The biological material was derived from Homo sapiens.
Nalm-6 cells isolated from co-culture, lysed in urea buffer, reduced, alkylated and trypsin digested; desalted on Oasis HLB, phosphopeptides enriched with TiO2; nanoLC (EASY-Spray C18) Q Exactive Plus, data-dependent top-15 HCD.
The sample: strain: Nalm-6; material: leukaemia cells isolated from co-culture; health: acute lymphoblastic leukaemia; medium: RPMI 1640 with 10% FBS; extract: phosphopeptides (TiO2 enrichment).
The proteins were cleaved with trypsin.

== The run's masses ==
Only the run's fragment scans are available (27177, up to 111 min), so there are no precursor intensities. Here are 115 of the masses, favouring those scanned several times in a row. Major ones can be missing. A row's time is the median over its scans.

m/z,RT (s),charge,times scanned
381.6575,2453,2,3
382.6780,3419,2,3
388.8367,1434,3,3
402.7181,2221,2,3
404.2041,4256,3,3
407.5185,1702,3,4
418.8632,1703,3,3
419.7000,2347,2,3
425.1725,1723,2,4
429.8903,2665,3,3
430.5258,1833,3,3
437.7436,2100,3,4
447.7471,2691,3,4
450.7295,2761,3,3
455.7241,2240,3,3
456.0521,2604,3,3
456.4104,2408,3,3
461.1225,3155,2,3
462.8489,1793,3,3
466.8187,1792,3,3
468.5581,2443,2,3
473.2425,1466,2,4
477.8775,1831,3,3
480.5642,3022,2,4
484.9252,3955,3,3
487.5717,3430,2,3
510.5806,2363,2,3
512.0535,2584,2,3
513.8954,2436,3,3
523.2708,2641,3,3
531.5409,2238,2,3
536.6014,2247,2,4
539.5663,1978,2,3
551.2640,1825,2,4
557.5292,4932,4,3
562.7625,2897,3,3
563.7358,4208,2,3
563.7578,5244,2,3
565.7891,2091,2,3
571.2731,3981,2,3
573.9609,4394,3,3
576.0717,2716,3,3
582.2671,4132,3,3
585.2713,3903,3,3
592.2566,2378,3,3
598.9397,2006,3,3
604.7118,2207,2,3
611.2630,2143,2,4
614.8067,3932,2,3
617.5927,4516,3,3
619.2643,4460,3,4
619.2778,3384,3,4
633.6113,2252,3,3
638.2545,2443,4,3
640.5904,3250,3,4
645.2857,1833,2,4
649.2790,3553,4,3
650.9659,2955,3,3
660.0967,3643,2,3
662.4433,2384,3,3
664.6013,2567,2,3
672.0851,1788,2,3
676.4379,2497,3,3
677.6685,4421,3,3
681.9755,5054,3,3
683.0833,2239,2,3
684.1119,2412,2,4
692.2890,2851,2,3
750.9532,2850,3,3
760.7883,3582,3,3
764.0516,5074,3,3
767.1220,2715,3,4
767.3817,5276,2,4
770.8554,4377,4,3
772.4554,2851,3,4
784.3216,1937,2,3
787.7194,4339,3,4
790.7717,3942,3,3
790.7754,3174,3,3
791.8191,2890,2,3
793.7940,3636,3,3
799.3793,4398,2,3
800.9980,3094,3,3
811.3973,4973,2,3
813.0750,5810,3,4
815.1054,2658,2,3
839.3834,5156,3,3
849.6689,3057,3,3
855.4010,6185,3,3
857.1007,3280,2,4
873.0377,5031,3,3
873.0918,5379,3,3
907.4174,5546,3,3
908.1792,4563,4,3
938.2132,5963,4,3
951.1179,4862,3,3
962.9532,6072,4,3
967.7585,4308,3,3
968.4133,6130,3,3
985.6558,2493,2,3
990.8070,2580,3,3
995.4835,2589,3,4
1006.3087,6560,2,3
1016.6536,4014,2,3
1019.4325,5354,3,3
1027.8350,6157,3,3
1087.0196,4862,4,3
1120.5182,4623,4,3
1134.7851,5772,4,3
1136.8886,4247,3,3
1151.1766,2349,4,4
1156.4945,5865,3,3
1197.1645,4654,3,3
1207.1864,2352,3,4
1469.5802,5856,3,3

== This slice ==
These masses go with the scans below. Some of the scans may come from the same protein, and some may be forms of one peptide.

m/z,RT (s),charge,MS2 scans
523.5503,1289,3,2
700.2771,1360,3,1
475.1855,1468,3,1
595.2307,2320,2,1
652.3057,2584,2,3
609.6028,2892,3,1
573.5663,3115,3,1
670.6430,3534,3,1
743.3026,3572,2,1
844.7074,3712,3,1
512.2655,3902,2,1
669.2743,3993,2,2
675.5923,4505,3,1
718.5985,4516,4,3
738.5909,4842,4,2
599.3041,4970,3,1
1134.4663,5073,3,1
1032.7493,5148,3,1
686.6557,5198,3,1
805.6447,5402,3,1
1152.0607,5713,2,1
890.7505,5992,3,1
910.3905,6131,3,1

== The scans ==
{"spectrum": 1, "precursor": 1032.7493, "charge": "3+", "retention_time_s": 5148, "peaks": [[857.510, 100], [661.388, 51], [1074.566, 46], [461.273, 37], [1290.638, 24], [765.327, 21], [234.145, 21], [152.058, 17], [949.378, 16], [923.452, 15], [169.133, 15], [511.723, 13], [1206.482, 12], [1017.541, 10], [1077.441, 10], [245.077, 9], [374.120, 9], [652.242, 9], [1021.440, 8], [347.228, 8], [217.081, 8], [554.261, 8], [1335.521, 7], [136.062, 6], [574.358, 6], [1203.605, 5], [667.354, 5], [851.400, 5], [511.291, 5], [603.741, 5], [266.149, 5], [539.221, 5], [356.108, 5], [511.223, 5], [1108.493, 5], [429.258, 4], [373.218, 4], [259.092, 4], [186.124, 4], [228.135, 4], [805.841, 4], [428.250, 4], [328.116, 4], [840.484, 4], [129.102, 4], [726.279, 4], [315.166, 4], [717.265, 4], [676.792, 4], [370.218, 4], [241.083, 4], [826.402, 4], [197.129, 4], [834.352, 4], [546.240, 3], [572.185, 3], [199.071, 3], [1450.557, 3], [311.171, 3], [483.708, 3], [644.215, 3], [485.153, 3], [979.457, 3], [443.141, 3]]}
Peak identities: 234.145 y2 +SK, 347.228 y3 +L, 461.273 y4 +N, 574.358 y5 +I, 661.388 y6 +S, 857.510 y8 +PV, 429.258 y8²⁺, 1017.541 y9 +C(+57.02), 1074.566 y10 +G, 1203.605 y11 +E, 1290.638 y12 +S, 370.218 b3 +NVR, 652.242 b5 +S(+79.97)D, 765.327 b6 +I, 129.102 y1-H2O, 840.484 y8-NH3, 667.354 b6-H3PO4, 834.352 b7-H3PO4, 949.378 b8-H3PO4, 1077.441 b9-H3PO4, 539.221 b9-H3PO4²⁺, 1206.482 b10-H3PO4, 603.741 b10-H3PO4²⁺, 644.215 b10-NH3²⁺, 1335.521 b11-H3PO4, 1450.557 b12-H3PO4, 186.124 a2, 169.133 internal-PV-CO, 197.129 internal-PV, 199.071 internal-ES-H2O, 217.081 internal-ES, 228.135 internal-IN, 241.083 internal-EE-H2O, 245.077 internal-ED, 259.092 internal-EE, 315.166 internal-SIN, 356.108 internal-EED-H2O, 374.120 internal-EED, 428.250 internal-SINL, 511.291 internal-PVSIN
Proposed peptide: NVRS(+79.97)DIS(+79.97)DQEEDEESEGC(+57.02)PVSINLSK - almost certain
Source protein: Pericentriolar material 1 protein (PCM1, Q15154)

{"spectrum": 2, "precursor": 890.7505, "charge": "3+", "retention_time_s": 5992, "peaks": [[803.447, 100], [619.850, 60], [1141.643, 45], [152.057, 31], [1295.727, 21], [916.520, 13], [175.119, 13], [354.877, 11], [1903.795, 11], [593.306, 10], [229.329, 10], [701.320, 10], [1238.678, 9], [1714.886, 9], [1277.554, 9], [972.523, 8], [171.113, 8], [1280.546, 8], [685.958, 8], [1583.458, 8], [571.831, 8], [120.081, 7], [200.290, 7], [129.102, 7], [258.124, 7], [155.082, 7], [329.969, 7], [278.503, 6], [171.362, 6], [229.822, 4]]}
Peak identities: 175.119 y1 +R, 593.306 y5, 803.447 y7 +PI, 916.520 y8 +L, 1141.643 y10 +PQ, 1238.678 y11 +P, 619.850 y11²⁺, 1295.727 y12 +G, 1277.554 b13-H3PO4, 155.082 internal-GP
Proposed peptide: ESQMTPSHGGS(+79.97)PVGPPQLPIMSSLR - less likely or ESQMT(+79.97)PSHGGSPVGPPQLPIMSSLR - less likely or ES(+79.97)QMTPSHGGSPVGPPQLPIMSSLR - less likely or ESQMTPS(+79.97)HGGSPVGPPQLPIMSSLR - less likely
The doubt is over which residue is modified.
Source protein: Peregrin (BRPF1, P55201)

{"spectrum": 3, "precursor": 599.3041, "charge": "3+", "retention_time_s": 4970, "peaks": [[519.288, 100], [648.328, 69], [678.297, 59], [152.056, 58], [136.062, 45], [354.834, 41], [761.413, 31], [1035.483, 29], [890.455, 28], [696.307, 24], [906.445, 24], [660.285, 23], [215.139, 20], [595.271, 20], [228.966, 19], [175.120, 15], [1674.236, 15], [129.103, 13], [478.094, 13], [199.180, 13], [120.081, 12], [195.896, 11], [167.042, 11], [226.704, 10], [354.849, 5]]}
Peak identities: 175.120 y1 +R, 519.288 y5, 648.328 y6 +E, 761.413 y7 +L, 890.455 y8 +E, 696.307 b6, 906.445 b8 +PL, 1035.483 b9 +E, 678.297 b6-H2O
Proposed peptide: RAT(+79.97)ISSPLELEGTVSR - less likely or RATISS(+79.97)PLELEGTVSR - less likely or RATIS(+79.97)SPLELEGTVSR - less likely
The doubt is over which residue is modified.
Source protein: BLOC-1-related complex subunit 6 (BORCS6, Q96GS4)

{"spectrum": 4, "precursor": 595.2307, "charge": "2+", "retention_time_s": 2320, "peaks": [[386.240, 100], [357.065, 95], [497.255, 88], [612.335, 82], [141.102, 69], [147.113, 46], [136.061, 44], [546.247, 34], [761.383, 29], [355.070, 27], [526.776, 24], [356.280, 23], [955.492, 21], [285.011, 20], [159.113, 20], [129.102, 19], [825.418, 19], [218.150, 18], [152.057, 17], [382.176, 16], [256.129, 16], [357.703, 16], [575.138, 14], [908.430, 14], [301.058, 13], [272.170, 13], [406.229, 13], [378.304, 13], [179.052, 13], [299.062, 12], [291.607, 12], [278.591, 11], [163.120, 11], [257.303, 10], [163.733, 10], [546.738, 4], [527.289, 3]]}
Peak identities: 147.113 y1 +K, 218.150 y2 +A, 386.240 y4 +PA, 612.335 y6 +PE, 129.102 y1-H2O, 825.418 y9-H3PO4, 256.129 b3-H3PO4, 546.247 p-H3PO4²⁺
Proposed peptide: S(+79.97)VSGS(+79.97)PEPAAK - highly likely or S(+79.97)VS(+79.97)GSPEPAAK - less likely
The doubt is over which residue is modified.
Source protein: Serine/arginine repetitive matrix protein 1 (SRRM1, Q8IYB3)

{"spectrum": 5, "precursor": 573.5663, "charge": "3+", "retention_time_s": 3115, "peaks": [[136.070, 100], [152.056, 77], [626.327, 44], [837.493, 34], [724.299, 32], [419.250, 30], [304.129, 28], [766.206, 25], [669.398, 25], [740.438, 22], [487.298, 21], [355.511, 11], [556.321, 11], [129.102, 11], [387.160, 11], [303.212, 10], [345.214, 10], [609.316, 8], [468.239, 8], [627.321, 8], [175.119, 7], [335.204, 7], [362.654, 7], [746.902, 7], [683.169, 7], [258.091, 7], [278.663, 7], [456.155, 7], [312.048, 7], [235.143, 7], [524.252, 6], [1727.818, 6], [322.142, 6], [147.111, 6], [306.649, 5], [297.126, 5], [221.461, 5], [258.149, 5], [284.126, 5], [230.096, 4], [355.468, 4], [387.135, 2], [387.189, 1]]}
Peak identities: 175.119 y1 +R, 303.212 y2 +K, 487.298 y4 +PS, 468.239 y8²⁺, 258.091 b2 +PC(+57.02), 683.169 b5 +S(+79.97)EE, 235.143 y4-H2O²⁺, 556.321 y5-H3PO4, 278.663 y5-H3PO4²⁺, 669.398 y6-H3PO4, 335.204 y6-H3PO4²⁺, 740.438 y7-H3PO4, 837.493 y8-H3PO4, 419.250 y8-H3PO4²⁺, 456.155 b4-H3PO4, 766.206 b6-H2O, 230.096 a2
Proposed peptide: PC(+57.02)S(+79.97)EETPAIS(+79.97)PSKR - highly likely or PC(+57.02)SEET(+79.97)PAIS(+79.97)PSKR - less likely
The doubt is over which residue is modified.
Source protein: Isoform 2 of Deoxyuridine 5'-triphosphate nucleotidohydrolase, mitochondrial (DUT, P33316-2)

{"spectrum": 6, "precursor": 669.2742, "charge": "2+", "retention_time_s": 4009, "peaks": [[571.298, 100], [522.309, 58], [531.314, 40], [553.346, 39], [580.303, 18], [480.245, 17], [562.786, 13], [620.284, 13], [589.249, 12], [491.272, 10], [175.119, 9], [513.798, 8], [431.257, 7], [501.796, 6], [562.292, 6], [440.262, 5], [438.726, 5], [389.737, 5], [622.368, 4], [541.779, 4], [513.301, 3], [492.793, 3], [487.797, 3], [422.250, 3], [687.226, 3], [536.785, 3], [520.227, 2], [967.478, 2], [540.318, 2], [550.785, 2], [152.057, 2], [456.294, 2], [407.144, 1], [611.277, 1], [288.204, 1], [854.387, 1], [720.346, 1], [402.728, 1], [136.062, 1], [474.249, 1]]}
Peak identities: none made
Proposed peptide: none found

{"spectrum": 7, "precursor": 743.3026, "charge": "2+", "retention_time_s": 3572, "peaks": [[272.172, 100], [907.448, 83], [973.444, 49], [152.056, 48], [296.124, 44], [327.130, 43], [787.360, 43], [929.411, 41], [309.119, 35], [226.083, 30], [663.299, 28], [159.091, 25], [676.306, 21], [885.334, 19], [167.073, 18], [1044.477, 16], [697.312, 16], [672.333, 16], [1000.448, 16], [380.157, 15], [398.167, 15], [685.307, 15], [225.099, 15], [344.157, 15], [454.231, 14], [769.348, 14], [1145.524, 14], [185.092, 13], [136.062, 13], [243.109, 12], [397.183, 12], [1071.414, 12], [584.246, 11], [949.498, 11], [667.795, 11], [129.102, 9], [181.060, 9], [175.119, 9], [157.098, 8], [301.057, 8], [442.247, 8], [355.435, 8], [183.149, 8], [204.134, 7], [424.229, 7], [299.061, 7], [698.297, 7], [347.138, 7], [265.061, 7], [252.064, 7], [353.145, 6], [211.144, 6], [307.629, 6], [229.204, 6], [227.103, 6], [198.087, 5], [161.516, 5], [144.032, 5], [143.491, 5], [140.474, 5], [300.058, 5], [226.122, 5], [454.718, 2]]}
Peak identities: 175.119 y1 +R, 272.172 y2 +P, 885.334 y7, 1071.414 y8 +W, 243.109 b2 +QN, 344.157 b3 +T, 672.333 y6-H3PO4, 787.360 y7-H3PO4, 973.444 y8-H3PO4, 1044.477 y9-H3PO4, 1145.524 y10-H3PO4, 225.099 b2-H2O, 226.083 b2-NH3, 327.130 b3-NH3, 397.183 b4-H2O, 398.167 b4-NH3, 584.246 b5-NH3, 265.061 internal-S(+79.97)P, 159.091 immonium W
Proposed peptide: QNTAWDTETS(+79.97)PR - highly likely or QNTAWDTET(+79.97)SPR - less likely
The doubt is over which residue is modified.
Source protein: Trinucleotide repeat-containing gene 6A protein (TNRC6A, Q8NDV7)

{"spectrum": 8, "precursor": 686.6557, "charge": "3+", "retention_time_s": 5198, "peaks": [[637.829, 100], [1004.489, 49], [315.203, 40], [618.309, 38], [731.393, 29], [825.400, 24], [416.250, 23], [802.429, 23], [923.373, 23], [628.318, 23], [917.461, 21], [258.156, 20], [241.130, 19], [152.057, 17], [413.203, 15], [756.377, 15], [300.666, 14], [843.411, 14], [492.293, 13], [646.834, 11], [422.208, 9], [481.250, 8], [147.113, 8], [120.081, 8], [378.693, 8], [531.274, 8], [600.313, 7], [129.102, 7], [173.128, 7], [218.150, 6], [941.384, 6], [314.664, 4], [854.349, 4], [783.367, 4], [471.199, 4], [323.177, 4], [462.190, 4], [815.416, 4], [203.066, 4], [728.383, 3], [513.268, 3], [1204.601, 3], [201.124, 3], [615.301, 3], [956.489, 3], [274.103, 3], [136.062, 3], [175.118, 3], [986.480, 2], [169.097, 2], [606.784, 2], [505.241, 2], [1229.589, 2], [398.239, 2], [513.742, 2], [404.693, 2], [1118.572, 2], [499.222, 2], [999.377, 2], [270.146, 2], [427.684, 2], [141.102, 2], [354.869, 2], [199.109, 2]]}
Peak identities: 147.113 y1 +K, 218.150 y2 +A, 315.203 y3 +P, 416.250 y4 +T, 531.274 y5 +D, 618.309 y6 +S, 731.393 y7 +L, 802.429 y8 +A, 917.461 y9 +D, 1004.489 y10 +S, 1204.601 y12 +SL, 258.156 b2 +TR, 854.349 b7, 427.684 b7²⁺, 941.384 b8 +S, 471.199 b8²⁺, 129.102 y1-H2O, 201.124 y2-NH3, 398.239 y4-H2O, 513.268 y5-H2O, 986.480 y10-H2O, 241.130 b2-NH3, 481.250 b5-H3PO4, 628.318 b6-H3PO4, 314.664 b6-H3PO4²⁺, 756.377 b7-H3PO4, 378.693 b7-H3PO4²⁺, 843.411 b8-H3PO4, 923.373 b8-H2O, 422.208 b8-H3PO4²⁺, 462.190 b8-H2O²⁺, 956.489 b9-H3PO4, 1229.589 b12-H3PO4, 615.301 b12-H3PO4²⁺, 141.102 internal-PA-CO, 169.097 internal-PA, 199.109 internal-TP, 203.066 internal-SD, 270.146 internal-TPA, 274.103 internal-SDA, 120.081 immonium F
Proposed peptide: TRPGS(+79.97)FQSLSDALSDTPAK - almost certain
Source protein: Spermatogenesis-defective protein 39 homolog (VIPAS39, Q9H9C1)

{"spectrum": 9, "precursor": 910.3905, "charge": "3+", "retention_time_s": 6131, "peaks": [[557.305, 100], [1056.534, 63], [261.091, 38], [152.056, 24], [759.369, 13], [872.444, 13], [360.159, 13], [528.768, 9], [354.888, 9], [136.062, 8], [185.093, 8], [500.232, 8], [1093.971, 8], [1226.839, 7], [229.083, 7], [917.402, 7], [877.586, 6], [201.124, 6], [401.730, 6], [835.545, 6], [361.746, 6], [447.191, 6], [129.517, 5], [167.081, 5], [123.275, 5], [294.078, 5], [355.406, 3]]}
Peak identities: 557.305 y5, 759.369 y7 +SD, 872.444 y8 +L, 1056.534 y10 +PS, 528.768 y10²⁺, 917.402 y18²⁺, 261.091 b2 +ME, 360.159 b3 +V, 167.081 internal-SP-H2O, 185.093 internal-SP, 201.124 internal-SL
Proposed peptide: MEVLS(+79.97)PASPGGLS(+79.97)DGNPSLSDPSTPR with an M+1 precursor - less likely or MEVLS(+79.97)PAS(+79.97)PGGLSDGNPSLSDPSTPR with an M+1 precursor - less likely or MEVLSPAS(+79.97)PGGLS(+79.97)DGNPSLSDPSTPR with an M+1 precursor - less likely
The doubt is over which residue is modified.
Source protein: Myb/SANT-like DNA-binding domain-containing protein 2 (MSANTD2, Q6P1R3)

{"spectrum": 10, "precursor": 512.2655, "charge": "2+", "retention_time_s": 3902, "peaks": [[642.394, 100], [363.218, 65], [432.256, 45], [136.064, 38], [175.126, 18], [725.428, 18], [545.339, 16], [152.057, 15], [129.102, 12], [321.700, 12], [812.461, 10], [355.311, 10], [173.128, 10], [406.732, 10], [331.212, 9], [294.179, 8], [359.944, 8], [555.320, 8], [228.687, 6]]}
Peak identities: 331.212 y3 +GVR, 432.256 y4 +T, 545.339 y5 +L, 642.394 y6 +P, 321.700 y6²⁺, 725.428 y7-H3PO4, 363.218 y7-H3PO4²⁺, 812.461 y8-H3PO4, 406.732 y8-H3PO4²⁺, 173.128 a2
Proposed peptide: IST(+79.97)PLTGVR - almost certain
Source protein: Retinoblastoma-like protein 2 (RBL2, Q08999)

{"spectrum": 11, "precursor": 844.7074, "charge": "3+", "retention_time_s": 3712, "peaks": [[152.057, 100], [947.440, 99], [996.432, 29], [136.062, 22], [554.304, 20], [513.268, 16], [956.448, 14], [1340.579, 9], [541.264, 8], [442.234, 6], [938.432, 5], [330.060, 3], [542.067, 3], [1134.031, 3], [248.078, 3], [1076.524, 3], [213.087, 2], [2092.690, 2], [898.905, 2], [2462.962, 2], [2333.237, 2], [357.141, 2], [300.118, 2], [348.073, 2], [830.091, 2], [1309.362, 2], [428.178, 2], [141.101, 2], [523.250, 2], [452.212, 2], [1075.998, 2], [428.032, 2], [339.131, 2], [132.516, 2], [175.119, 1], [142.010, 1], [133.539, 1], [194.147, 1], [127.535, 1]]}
Peak identities: 175.119 y1 +R, 554.304 y6, 996.432 y21²⁺, 428.178 b5, 541.264 b6 +L, 947.440 y21-H3PO4²⁺, 523.250 b6-H2O, 141.101 a2, 513.268 a6, 213.087 internal-PD, 300.118 internal-PDS, 357.141 internal-PDSG
Proposed peptide: APDSGLPSGGGGRPGC(+57.02)AYPGS(+79.97)PGPGAR - about even or APDSGLPS(+79.97)GGGGRPGC(+57.02)AYPGSPGPGAR - less likely
The doubt is over which residue is modified.
Source protein: F-box only protein 46 (FBXO46, Q6PJ61), if the peptide is right

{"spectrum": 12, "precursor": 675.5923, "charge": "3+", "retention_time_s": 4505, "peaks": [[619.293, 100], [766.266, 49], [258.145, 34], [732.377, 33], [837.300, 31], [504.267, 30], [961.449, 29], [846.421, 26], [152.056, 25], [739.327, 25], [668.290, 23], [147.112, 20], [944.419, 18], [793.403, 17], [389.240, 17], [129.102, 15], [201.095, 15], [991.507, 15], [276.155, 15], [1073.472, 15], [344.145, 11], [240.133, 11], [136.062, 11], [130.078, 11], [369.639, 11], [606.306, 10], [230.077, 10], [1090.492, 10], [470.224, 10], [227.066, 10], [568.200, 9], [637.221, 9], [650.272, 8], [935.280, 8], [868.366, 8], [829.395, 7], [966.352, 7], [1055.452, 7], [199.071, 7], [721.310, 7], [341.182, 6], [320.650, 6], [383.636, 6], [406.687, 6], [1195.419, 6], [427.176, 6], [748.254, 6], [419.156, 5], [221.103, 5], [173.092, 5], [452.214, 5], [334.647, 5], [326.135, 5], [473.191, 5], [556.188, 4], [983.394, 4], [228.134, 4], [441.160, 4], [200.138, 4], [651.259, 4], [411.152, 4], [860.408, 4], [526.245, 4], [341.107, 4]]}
Peak identities: 147.112 y1 +K, 276.155 y2 +E, 389.240 y3 +L, 504.267 y4 +D, 619.293 y5 +D, 732.377 y6 +L, 846.421 y7 +N, 961.449 y8 +D, 1090.492 y9 +E, 258.145 b2 +KE, 568.200 b4 +T(+79.97)E, 935.280 b7 +S(+79.97)EA, 129.102 y1-H2O, 829.395 y7-NH3, 944.419 y8-NH3, 1073.472 y9-NH3, 240.133 b2-H2O, 341.182 b3-H3PO4, 470.224 b4-H3PO4, 637.221 b5-H3PO4, 766.266 b6-H3PO4, 383.636 b6-H3PO4²⁺, 837.300 b7-H3PO4, 419.156 b7-H3PO4²⁺, 966.352 b8-H3PO4, 1195.419 b10-H3PO4, 200.138 internal-NL-CO, 228.134 internal-NL, 230.077 internal-DN, 344.145 internal-LDD, 473.191 internal-DDLE
Proposed peptide: KET(+79.97)ES(+79.97)EAEDNLDDLEK - almost certain
Source protein: Serine/arginine repetitive matrix protein 1 (SRRM1, Q8IYB3)

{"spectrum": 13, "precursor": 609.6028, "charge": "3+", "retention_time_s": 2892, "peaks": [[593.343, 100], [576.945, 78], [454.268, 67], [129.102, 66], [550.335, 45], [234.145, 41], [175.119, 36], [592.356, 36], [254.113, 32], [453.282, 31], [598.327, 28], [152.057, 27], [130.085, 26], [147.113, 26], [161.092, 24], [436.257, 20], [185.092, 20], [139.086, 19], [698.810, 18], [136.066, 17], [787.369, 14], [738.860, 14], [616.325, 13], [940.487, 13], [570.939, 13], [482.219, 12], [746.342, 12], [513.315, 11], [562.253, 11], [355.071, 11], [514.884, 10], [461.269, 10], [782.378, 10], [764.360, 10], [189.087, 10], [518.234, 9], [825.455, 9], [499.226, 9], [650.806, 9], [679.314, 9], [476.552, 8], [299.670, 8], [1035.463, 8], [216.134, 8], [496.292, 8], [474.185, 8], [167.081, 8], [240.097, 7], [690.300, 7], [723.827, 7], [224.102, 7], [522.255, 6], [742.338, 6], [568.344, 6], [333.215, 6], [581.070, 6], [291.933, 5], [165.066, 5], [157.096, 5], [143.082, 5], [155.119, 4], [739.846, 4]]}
Peak identities: 147.113 y1 +K, 234.145 y2 +S, 333.215 y3 +V, 461.269 y4 +Q, 598.327 y5 +H, 299.670 y5²⁺, 825.455 y7 +NL, 940.487 y8 +D, 616.325 y10²⁺ +YK, 129.102 y1-H2O, 130.085 y1-NH3, 216.134 y2-H2O, 167.081 b2-H3PO4, 254.113 b3-H3PO4, 698.810 b12-H3PO4²⁺, 576.945 p-H3PO4³⁺
Proposed peptide: S(+79.97)PSDEYKDNLHQVSK - about even or SPS(+79.97)DEYKDNLHQVSK - about even
The doubt is over which residue is modified.
Source protein: mRNA turnover protein 4 homolog (MRTO4, Q9UKD2)

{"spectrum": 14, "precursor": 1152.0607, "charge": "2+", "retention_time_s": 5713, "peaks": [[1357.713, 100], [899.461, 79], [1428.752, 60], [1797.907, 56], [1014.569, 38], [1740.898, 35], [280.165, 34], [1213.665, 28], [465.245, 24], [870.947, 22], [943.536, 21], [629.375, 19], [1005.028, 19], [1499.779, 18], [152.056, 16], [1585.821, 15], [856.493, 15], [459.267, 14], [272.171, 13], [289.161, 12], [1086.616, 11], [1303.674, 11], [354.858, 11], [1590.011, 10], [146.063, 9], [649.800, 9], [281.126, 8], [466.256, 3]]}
Peak identities: 289.161 y3 +GGR, 459.267 y5 +GL, 629.375 y7 +GL, 856.493 y10 +GGL, 943.536 y11 +S, 1014.569 y12 +A, 1213.665 y15 +GAA, 1357.713 y17 +GS, 1428.752 y18 +A, 1499.779 y19 +A, 1740.898 y22 +PGS, 870.947 y22²⁺, 1797.907 y23 +G, 899.461 y23²⁺, 465.245 b6-H3PO4
Proposed peptide: GAS(+79.97)PLGPGSAAGSGAAASGGLGLGLGGR - highly likely
Source protein: Myb/SANT-like DNA-binding domain-containing protein 2 (MSANTD2, Q6P1R3)

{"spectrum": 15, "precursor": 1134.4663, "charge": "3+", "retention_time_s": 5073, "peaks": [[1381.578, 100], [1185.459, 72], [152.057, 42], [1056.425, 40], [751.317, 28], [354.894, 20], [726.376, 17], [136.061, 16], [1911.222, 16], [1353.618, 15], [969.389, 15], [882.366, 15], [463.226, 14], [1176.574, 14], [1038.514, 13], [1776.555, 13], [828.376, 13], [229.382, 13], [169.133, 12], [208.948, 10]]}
Peak identities: 463.226 y4, 751.317 y6 +C(+57.02)Q, 882.366 y7 +M, 969.389 y8 +S, 1056.425 y9 +S, 1185.459 y10 +E, 1381.578 y12 +PV, 828.376 b8-H3PO4, 1038.514 b10-H3PO4
Proposed peptide: VSNQDSKS(+79.97)PLGFYC(+57.02)DQNPVESSMC(+57.02)QSNSR - about even or VSNQDS(+79.97)KSPLGFYC(+57.02)DQNPVESSMC(+57.02)QSNSR - less likely or VS(+79.97)NQDSKSPLGFYC(+57.02)DQNPVESSMC(+57.02)QSNSR - less likely
The doubt is over which residue is modified.
Source protein: Nuclear receptor coactivator 3 (NCOA3, Q9Y6Q9)

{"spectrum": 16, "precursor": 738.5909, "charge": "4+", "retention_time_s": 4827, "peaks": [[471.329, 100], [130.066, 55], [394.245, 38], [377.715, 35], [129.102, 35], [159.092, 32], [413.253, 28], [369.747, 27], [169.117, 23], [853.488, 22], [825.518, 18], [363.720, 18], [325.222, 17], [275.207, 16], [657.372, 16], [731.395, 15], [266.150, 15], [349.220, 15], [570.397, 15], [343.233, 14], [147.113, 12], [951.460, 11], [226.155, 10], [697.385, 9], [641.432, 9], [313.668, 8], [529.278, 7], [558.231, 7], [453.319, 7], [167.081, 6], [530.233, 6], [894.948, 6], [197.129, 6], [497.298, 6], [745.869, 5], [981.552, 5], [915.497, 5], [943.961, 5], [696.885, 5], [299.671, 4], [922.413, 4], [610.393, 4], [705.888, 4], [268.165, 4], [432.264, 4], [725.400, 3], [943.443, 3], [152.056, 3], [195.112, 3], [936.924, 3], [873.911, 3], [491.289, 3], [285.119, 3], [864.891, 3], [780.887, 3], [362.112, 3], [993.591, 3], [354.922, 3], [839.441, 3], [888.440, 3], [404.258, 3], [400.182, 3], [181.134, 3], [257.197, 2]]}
Peak identities: 147.113 y1 +K, 275.207 y2 +K, 471.329 y4 +PV, 570.397 y5 +V, 641.432 y6 +A, 369.747 y7²⁺ +P, 745.869 y13²⁺, 936.924 y16²⁺ +SQS(+79.97), 226.155 b2 +KP, 394.245 b4 +PA, 951.460 b9, 129.102 y1-H2O, 257.197 y2-H2O, 453.319 y4-H2O, 404.258 y8-H3PO4²⁺, 993.591 y9-H3PO4, 497.298 y9-H3PO4²⁺, 696.885 y13-H3PO4²⁺, 657.372 b7-H3PO4, 377.715 b8-H3PO4²⁺, 853.488 b9-H3PO4, 981.552 b10-H3PO4, 195.112 internal-PP, 197.129 internal-PV, 266.150 internal-PPA, 268.165 internal-PAV, 325.222 internal-PVK, 362.112 internal-PPS(+79.97), 400.182 internal-PSTN, 558.231 internal-PPS(+79.97)PV, 159.092 immonium W
Proposed peptide: KPPAPPS(+79.97)PVQSQS(+79.97)PSTNWS(+79.97)PAVPVKK - more likely than not or KPPAPPS(+79.97)PVQS(+79.97)QSPSTNWS(+79.97)PAVPVKK - less likely or KPPAPPS(+79.97)PVQSQS(+79.97)PS(+79.97)TNWSPAVPVKK - less likely or KPPAPPS(+79.97)PVQSQS(+79.97)PST(+79.97)NWSPAVPVKK - less likely
The doubt is over which residue is modified.
Source protein: Serine/arginine repetitive matrix protein 1 (SRRM1, Q8IYB3)

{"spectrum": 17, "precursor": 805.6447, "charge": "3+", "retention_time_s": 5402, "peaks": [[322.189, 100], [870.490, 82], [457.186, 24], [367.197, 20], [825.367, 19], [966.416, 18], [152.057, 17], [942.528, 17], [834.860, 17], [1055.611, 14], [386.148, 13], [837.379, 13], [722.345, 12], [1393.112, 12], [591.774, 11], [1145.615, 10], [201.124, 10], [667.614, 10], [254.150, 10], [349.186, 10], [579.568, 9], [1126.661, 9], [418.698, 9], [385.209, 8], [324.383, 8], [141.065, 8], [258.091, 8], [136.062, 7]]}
Peak identities: none made
Proposed peptide: unknown

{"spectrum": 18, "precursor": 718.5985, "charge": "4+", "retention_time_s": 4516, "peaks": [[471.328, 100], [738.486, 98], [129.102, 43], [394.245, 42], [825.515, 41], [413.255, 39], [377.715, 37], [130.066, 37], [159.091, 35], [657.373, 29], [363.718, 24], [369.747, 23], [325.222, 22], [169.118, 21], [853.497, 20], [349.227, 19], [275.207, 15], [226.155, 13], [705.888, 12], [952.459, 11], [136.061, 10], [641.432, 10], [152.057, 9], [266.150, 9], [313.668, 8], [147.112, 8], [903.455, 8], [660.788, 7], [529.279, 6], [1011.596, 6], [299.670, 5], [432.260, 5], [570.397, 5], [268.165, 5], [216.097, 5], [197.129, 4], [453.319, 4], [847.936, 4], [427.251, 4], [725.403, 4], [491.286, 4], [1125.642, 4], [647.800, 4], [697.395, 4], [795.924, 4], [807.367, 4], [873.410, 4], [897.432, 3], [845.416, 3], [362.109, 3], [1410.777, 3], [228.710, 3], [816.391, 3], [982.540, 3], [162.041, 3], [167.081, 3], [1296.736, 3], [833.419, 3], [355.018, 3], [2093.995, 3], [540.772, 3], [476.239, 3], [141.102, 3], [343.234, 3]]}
Peak identities: 147.112 y1 +K, 275.207 y2 +K, 471.328 y4 +PV, 570.397 y5 +V, 641.432 y6 +A, 738.486 y7 +P, 369.747 y7²⁺, 825.515 y8 +S, 1011.596 y9 +W, 1125.642 y10 +N, 1410.777 y13 +PST, 705.888 y13²⁺, 226.155 b2 +KP, 394.245 b4 +PA, 476.239 b9²⁺, 129.102 y1-H2O, 453.319 y4-H2O, 952.459 y17-NH3²⁺, 377.715 b8-H3PO4²⁺, 853.497 b9-H3PO4, 427.251 b9-H3PO4²⁺, 197.129 internal-PV, 216.097 internal-QS, 266.150 internal-PPA, 268.165 internal-PAV, 325.222 internal-PVK, 362.109 internal-PPS(+79.97), 159.091 immonium W
Proposed peptide: KPPAPPS(+79.97)PVQSQS(+79.97)PSTNWSPAVPVKK - more likely than not or KPPAPPS(+79.97)PVQS(+79.97)QSPSTNWSPAVPVKK - less likely
The doubt is over which residue is modified.
Source protein: Serine/arginine repetitive matrix protein 1 (SRRM1, Q8IYB3)

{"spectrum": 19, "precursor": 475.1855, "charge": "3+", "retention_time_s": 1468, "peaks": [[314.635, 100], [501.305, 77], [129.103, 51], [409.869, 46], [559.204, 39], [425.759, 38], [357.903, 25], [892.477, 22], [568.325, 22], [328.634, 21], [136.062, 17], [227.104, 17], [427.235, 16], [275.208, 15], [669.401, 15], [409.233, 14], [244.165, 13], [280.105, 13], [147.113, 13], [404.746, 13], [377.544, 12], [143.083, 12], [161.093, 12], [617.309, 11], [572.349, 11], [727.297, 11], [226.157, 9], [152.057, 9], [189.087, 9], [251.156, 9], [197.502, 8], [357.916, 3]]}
Peak identities: 147.113 y1 +K, 275.208 y2 +K, 501.305 y4 +PE, 251.156 y4²⁺, 572.349 y5 +A, 669.401 y6 +P, 129.103 y1-H2O
Proposed peptide: S(+79.97)RS(+79.97)PS(+79.97)PAPEKK - highly likely
Source protein: Serine/arginine repetitive matrix protein 1 (SRRM1, Q8IYB3)

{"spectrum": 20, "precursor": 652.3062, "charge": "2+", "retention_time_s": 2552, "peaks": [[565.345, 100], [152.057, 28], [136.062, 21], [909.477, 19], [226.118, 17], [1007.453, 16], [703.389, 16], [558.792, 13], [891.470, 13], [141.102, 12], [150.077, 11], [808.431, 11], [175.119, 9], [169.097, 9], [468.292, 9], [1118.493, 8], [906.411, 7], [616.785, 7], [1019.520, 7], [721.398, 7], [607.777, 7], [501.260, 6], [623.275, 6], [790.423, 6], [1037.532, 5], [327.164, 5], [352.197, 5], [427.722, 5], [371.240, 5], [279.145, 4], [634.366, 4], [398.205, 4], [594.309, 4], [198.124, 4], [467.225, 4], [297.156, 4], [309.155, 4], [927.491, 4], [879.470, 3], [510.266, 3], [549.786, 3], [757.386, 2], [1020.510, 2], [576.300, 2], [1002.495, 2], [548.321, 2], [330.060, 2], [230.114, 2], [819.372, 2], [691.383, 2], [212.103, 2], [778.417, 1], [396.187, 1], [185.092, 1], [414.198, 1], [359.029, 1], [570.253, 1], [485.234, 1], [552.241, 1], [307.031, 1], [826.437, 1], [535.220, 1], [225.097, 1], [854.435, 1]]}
Peak identities: 175.119 y1 +R, 371.240 y3 +PV, 468.292 y4 +P, 565.345 y5 +P, 819.372 y7 +SS(+79.97), 906.411 y8 +S, 1007.453 y9 +T, 616.785 y11²⁺ +PQ, 169.097 b2 +AP, 297.156 b3 +Q, 398.205 b4 +T, 485.234 b5 +S, 548.321 y5-NH3, 634.366 y6-H3PO4, 721.398 y7-H3PO4, 808.431 y8-H3PO4, 909.477 y9-H3PO4, 1037.532 y10-H3PO4, 1118.493 y10-NH3, 607.777 y11-H2O²⁺, 279.145 b3-H2O, 467.225 b5-H2O, 141.102 a2, 198.124 internal-PQ-CO, 212.103 internal-QT-H2O, 226.118 internal-PQ, 230.114 internal-QT, 309.155 internal-PQT-H2O, 327.164 internal-PQT, 414.198 internal-PQTS
Proposed peptide: APQTSSS(+79.97)PPPVR - highly likely
Source protein: Serine/arginine repetitive matrix protein 1 (SRRM1, Q8IYB3)

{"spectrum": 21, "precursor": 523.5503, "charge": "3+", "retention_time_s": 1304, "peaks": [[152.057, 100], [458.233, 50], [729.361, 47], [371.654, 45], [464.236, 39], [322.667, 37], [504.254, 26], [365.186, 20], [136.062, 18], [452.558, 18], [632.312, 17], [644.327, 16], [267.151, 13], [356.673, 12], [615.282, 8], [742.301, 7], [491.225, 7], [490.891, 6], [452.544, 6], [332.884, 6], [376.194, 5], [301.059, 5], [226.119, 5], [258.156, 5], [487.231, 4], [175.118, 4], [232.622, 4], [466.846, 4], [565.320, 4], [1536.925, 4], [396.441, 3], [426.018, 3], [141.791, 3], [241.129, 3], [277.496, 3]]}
Peak identities: 175.118 y1 +R, 376.194 y3 +SN, 504.254 y4 +Q, 632.312 y5 +Q, 729.361 y6 +P, 365.186 y6²⁺, 258.156 b2 +TR, 487.231 y4-NH3, 615.282 y5-NH3, 356.673 y6-NH3²⁺, 241.129 b2-NH3, 464.236 b4-H3PO4, 232.622 b4-H3PO4²⁺, 742.301 b6-H3PO4, 371.654 b6-H3PO4²⁺, 490.891 p-H3PO4³⁺, 226.119 internal-PQ, 491.225 p-H3PO4³⁺ isotope
Proposed peptide: TRHS(+79.97)PT(+79.97)PQQSNR - almost certain
Source protein: Serine/arginine repetitive matrix protein 1 (SRRM1, Q8IYB3)

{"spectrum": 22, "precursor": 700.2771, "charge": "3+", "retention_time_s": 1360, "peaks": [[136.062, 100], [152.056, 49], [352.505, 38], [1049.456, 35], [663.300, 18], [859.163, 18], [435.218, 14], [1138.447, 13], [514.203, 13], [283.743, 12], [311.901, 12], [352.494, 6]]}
Peak identities: 435.218 y4, 663.300 y6 +NN, 1049.456 y11
Proposed peptide: KM(+15.99)SGGS(+79.97)TMSSGGGNTNNSNSK - less likely or KM(+15.99)S(+79.97)GGSTMSSGGGNTNNSNSK - less likely or KM(+15.99)SGGST(+79.97)MSSGGGNTNNSNSK - less likely or KM(+15.99)SGGSTMS(+79.97)SGGGNTNNSNSK - less likely
The doubt is over which residue is modified.
Source protein: LIM domain-binding protein 1 (LDB1, Q86U70), if the peptide is right

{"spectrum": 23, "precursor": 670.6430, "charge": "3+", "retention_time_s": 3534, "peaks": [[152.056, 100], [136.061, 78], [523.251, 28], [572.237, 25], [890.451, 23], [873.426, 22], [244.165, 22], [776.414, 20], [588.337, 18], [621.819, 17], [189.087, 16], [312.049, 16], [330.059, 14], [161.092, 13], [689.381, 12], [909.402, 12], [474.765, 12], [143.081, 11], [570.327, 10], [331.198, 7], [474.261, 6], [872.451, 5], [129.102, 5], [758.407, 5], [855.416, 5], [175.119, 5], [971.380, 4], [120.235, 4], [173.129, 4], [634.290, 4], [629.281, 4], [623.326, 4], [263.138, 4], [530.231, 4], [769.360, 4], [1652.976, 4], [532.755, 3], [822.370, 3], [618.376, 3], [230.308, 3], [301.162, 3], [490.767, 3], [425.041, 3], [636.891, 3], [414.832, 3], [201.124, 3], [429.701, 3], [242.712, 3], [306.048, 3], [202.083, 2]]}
Peak identities: 244.165 y2 +PK, 331.198 y3 +S, 588.337 y6 +GSL, 689.381 y7 +T, 776.414 y8 +S, 890.451 y9 +N, 629.281 y12²⁺ +S(+79.97)SL, 189.087 b2 +ST, 129.102 y1-H2O, 570.327 y6-H2O, 758.407 y8-H2O, 872.451 y9-H2O, 873.426 y9-NH3, 822.370 b9-H3PO4, 909.402 b10-H3PO4, 161.092 a2
Proposed peptide: STPSHGSVS(+79.97)SLNSTGSLSPK - about even or STPSHGS(+79.97)VSSLNSTGSLSPK - less likely or STPS(+79.97)HGSVSSLNSTGSLSPK - less likely or STPSHGSVSS(+79.97)LNSTGSLSPK - less likely
The doubt is over which residue is modified.
Source protein: Epidermal growth factor receptor substrate 15-like 1 (EPS15L1, Q9UBC2)

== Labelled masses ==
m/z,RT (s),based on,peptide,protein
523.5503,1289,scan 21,TRHS(+79.97)PT(+79.97)PQQSNR,SRRM1
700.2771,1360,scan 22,KM(+15.99)SGGS(+79.97)TMSSGGGNTNNSNSK (only a guess),"LDB1, if the peptide is right"
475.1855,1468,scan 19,S(+79.97)RS(+79.97)PS(+79.97)PAPEKK,SRRM1
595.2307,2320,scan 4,S(+79.97)VSGS(+79.97)PEPAAK (site uncertain),SRRM1
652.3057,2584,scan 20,APQTSSS(+79.97)PPPVR,SRRM1
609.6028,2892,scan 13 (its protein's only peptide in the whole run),S(+79.97)PSDEYKDNLHQVSK (site uncertain),MRTO4 (rests on one peptide)
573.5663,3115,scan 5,PC(+57.02)S(+79.97)EETPAIS(+79.97)PSKR (site uncertain),DUT
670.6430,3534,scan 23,STPSHGSVS(+79.97)SLNSTGSLSPK (site uncertain),EPS15L1
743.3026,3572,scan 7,QNTAWDTETS(+79.97)PR (site uncertain),TNRC6A
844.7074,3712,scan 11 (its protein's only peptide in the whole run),APDSGLPSGGGGRPGC(+57.02)AYPGS(+79.97)PGPGAR (only a guess),"FBXO46, if the peptide is right (rests on one peptide)"
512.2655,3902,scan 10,IST(+79.97)PLTGVR,RBL2
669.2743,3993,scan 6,unknown,-
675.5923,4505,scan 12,KET(+79.97)ES(+79.97)EAEDNLDDLEK,SRRM1
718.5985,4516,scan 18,KPPAPPS(+79.97)PVQSQS(+79.97)PSTNWSPAVPVKK (site uncertain),SRRM1
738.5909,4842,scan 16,KPPAPPS(+79.97)PVQSQS(+79.97)PSTNWS(+79.97)PAVPVKK (site uncertain),SRRM1
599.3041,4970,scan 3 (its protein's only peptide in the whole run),RAT(+79.97)ISSPLELEGTVSR (site uncertain),BORCS6 (rests on one peptide)
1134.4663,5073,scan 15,VSNQDSKS(+79.97)PLGFYC(+57.02)DQNPVESSMC(+57.02)QSNSR (site uncertain),NCOA3
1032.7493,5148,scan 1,NVRS(+79.97)DIS(+79.97)DQEEDEESEGC(+57.02)PVSINLSK,PCM1
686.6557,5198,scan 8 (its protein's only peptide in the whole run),TRPGS(+79.97)FQSLSDALSDTPAK,VIPAS39 (rests on one peptide)
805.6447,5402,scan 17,unknown,-
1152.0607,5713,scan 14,GAS(+79.97)PLGPGSAAGSGAAASGGLGLGLGGR,MSANTD2
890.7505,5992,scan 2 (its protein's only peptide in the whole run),ESQMTPSHGGS(+79.97)PVGPPQLPIMSSLR (site uncertain),BRPF1 (rests on one peptide)
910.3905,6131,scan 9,MEVLS(+79.97)PASPGGLS(+79.97)DGNPSLSDPSTPR with an M+1 precursor (site uncertain),MSANTD2

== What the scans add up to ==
- Scans 4, 12, 16, 18, 19, 20 and 21: 6 peptides of Serine/arginine repetitive matrix protein 1 (SRRM1, Q8IYB3). These scans cover residues 207-217, 411-422, 690-701, 752-788 and 870-885 of its 904 residues.
- Scans 9 and 14: 2 peptides of Myb/SANT-like DNA-binding domain-containing protein 2 (MSANTD2, Q6P1R3). These scans cover residues 20-73 of its 559 residues.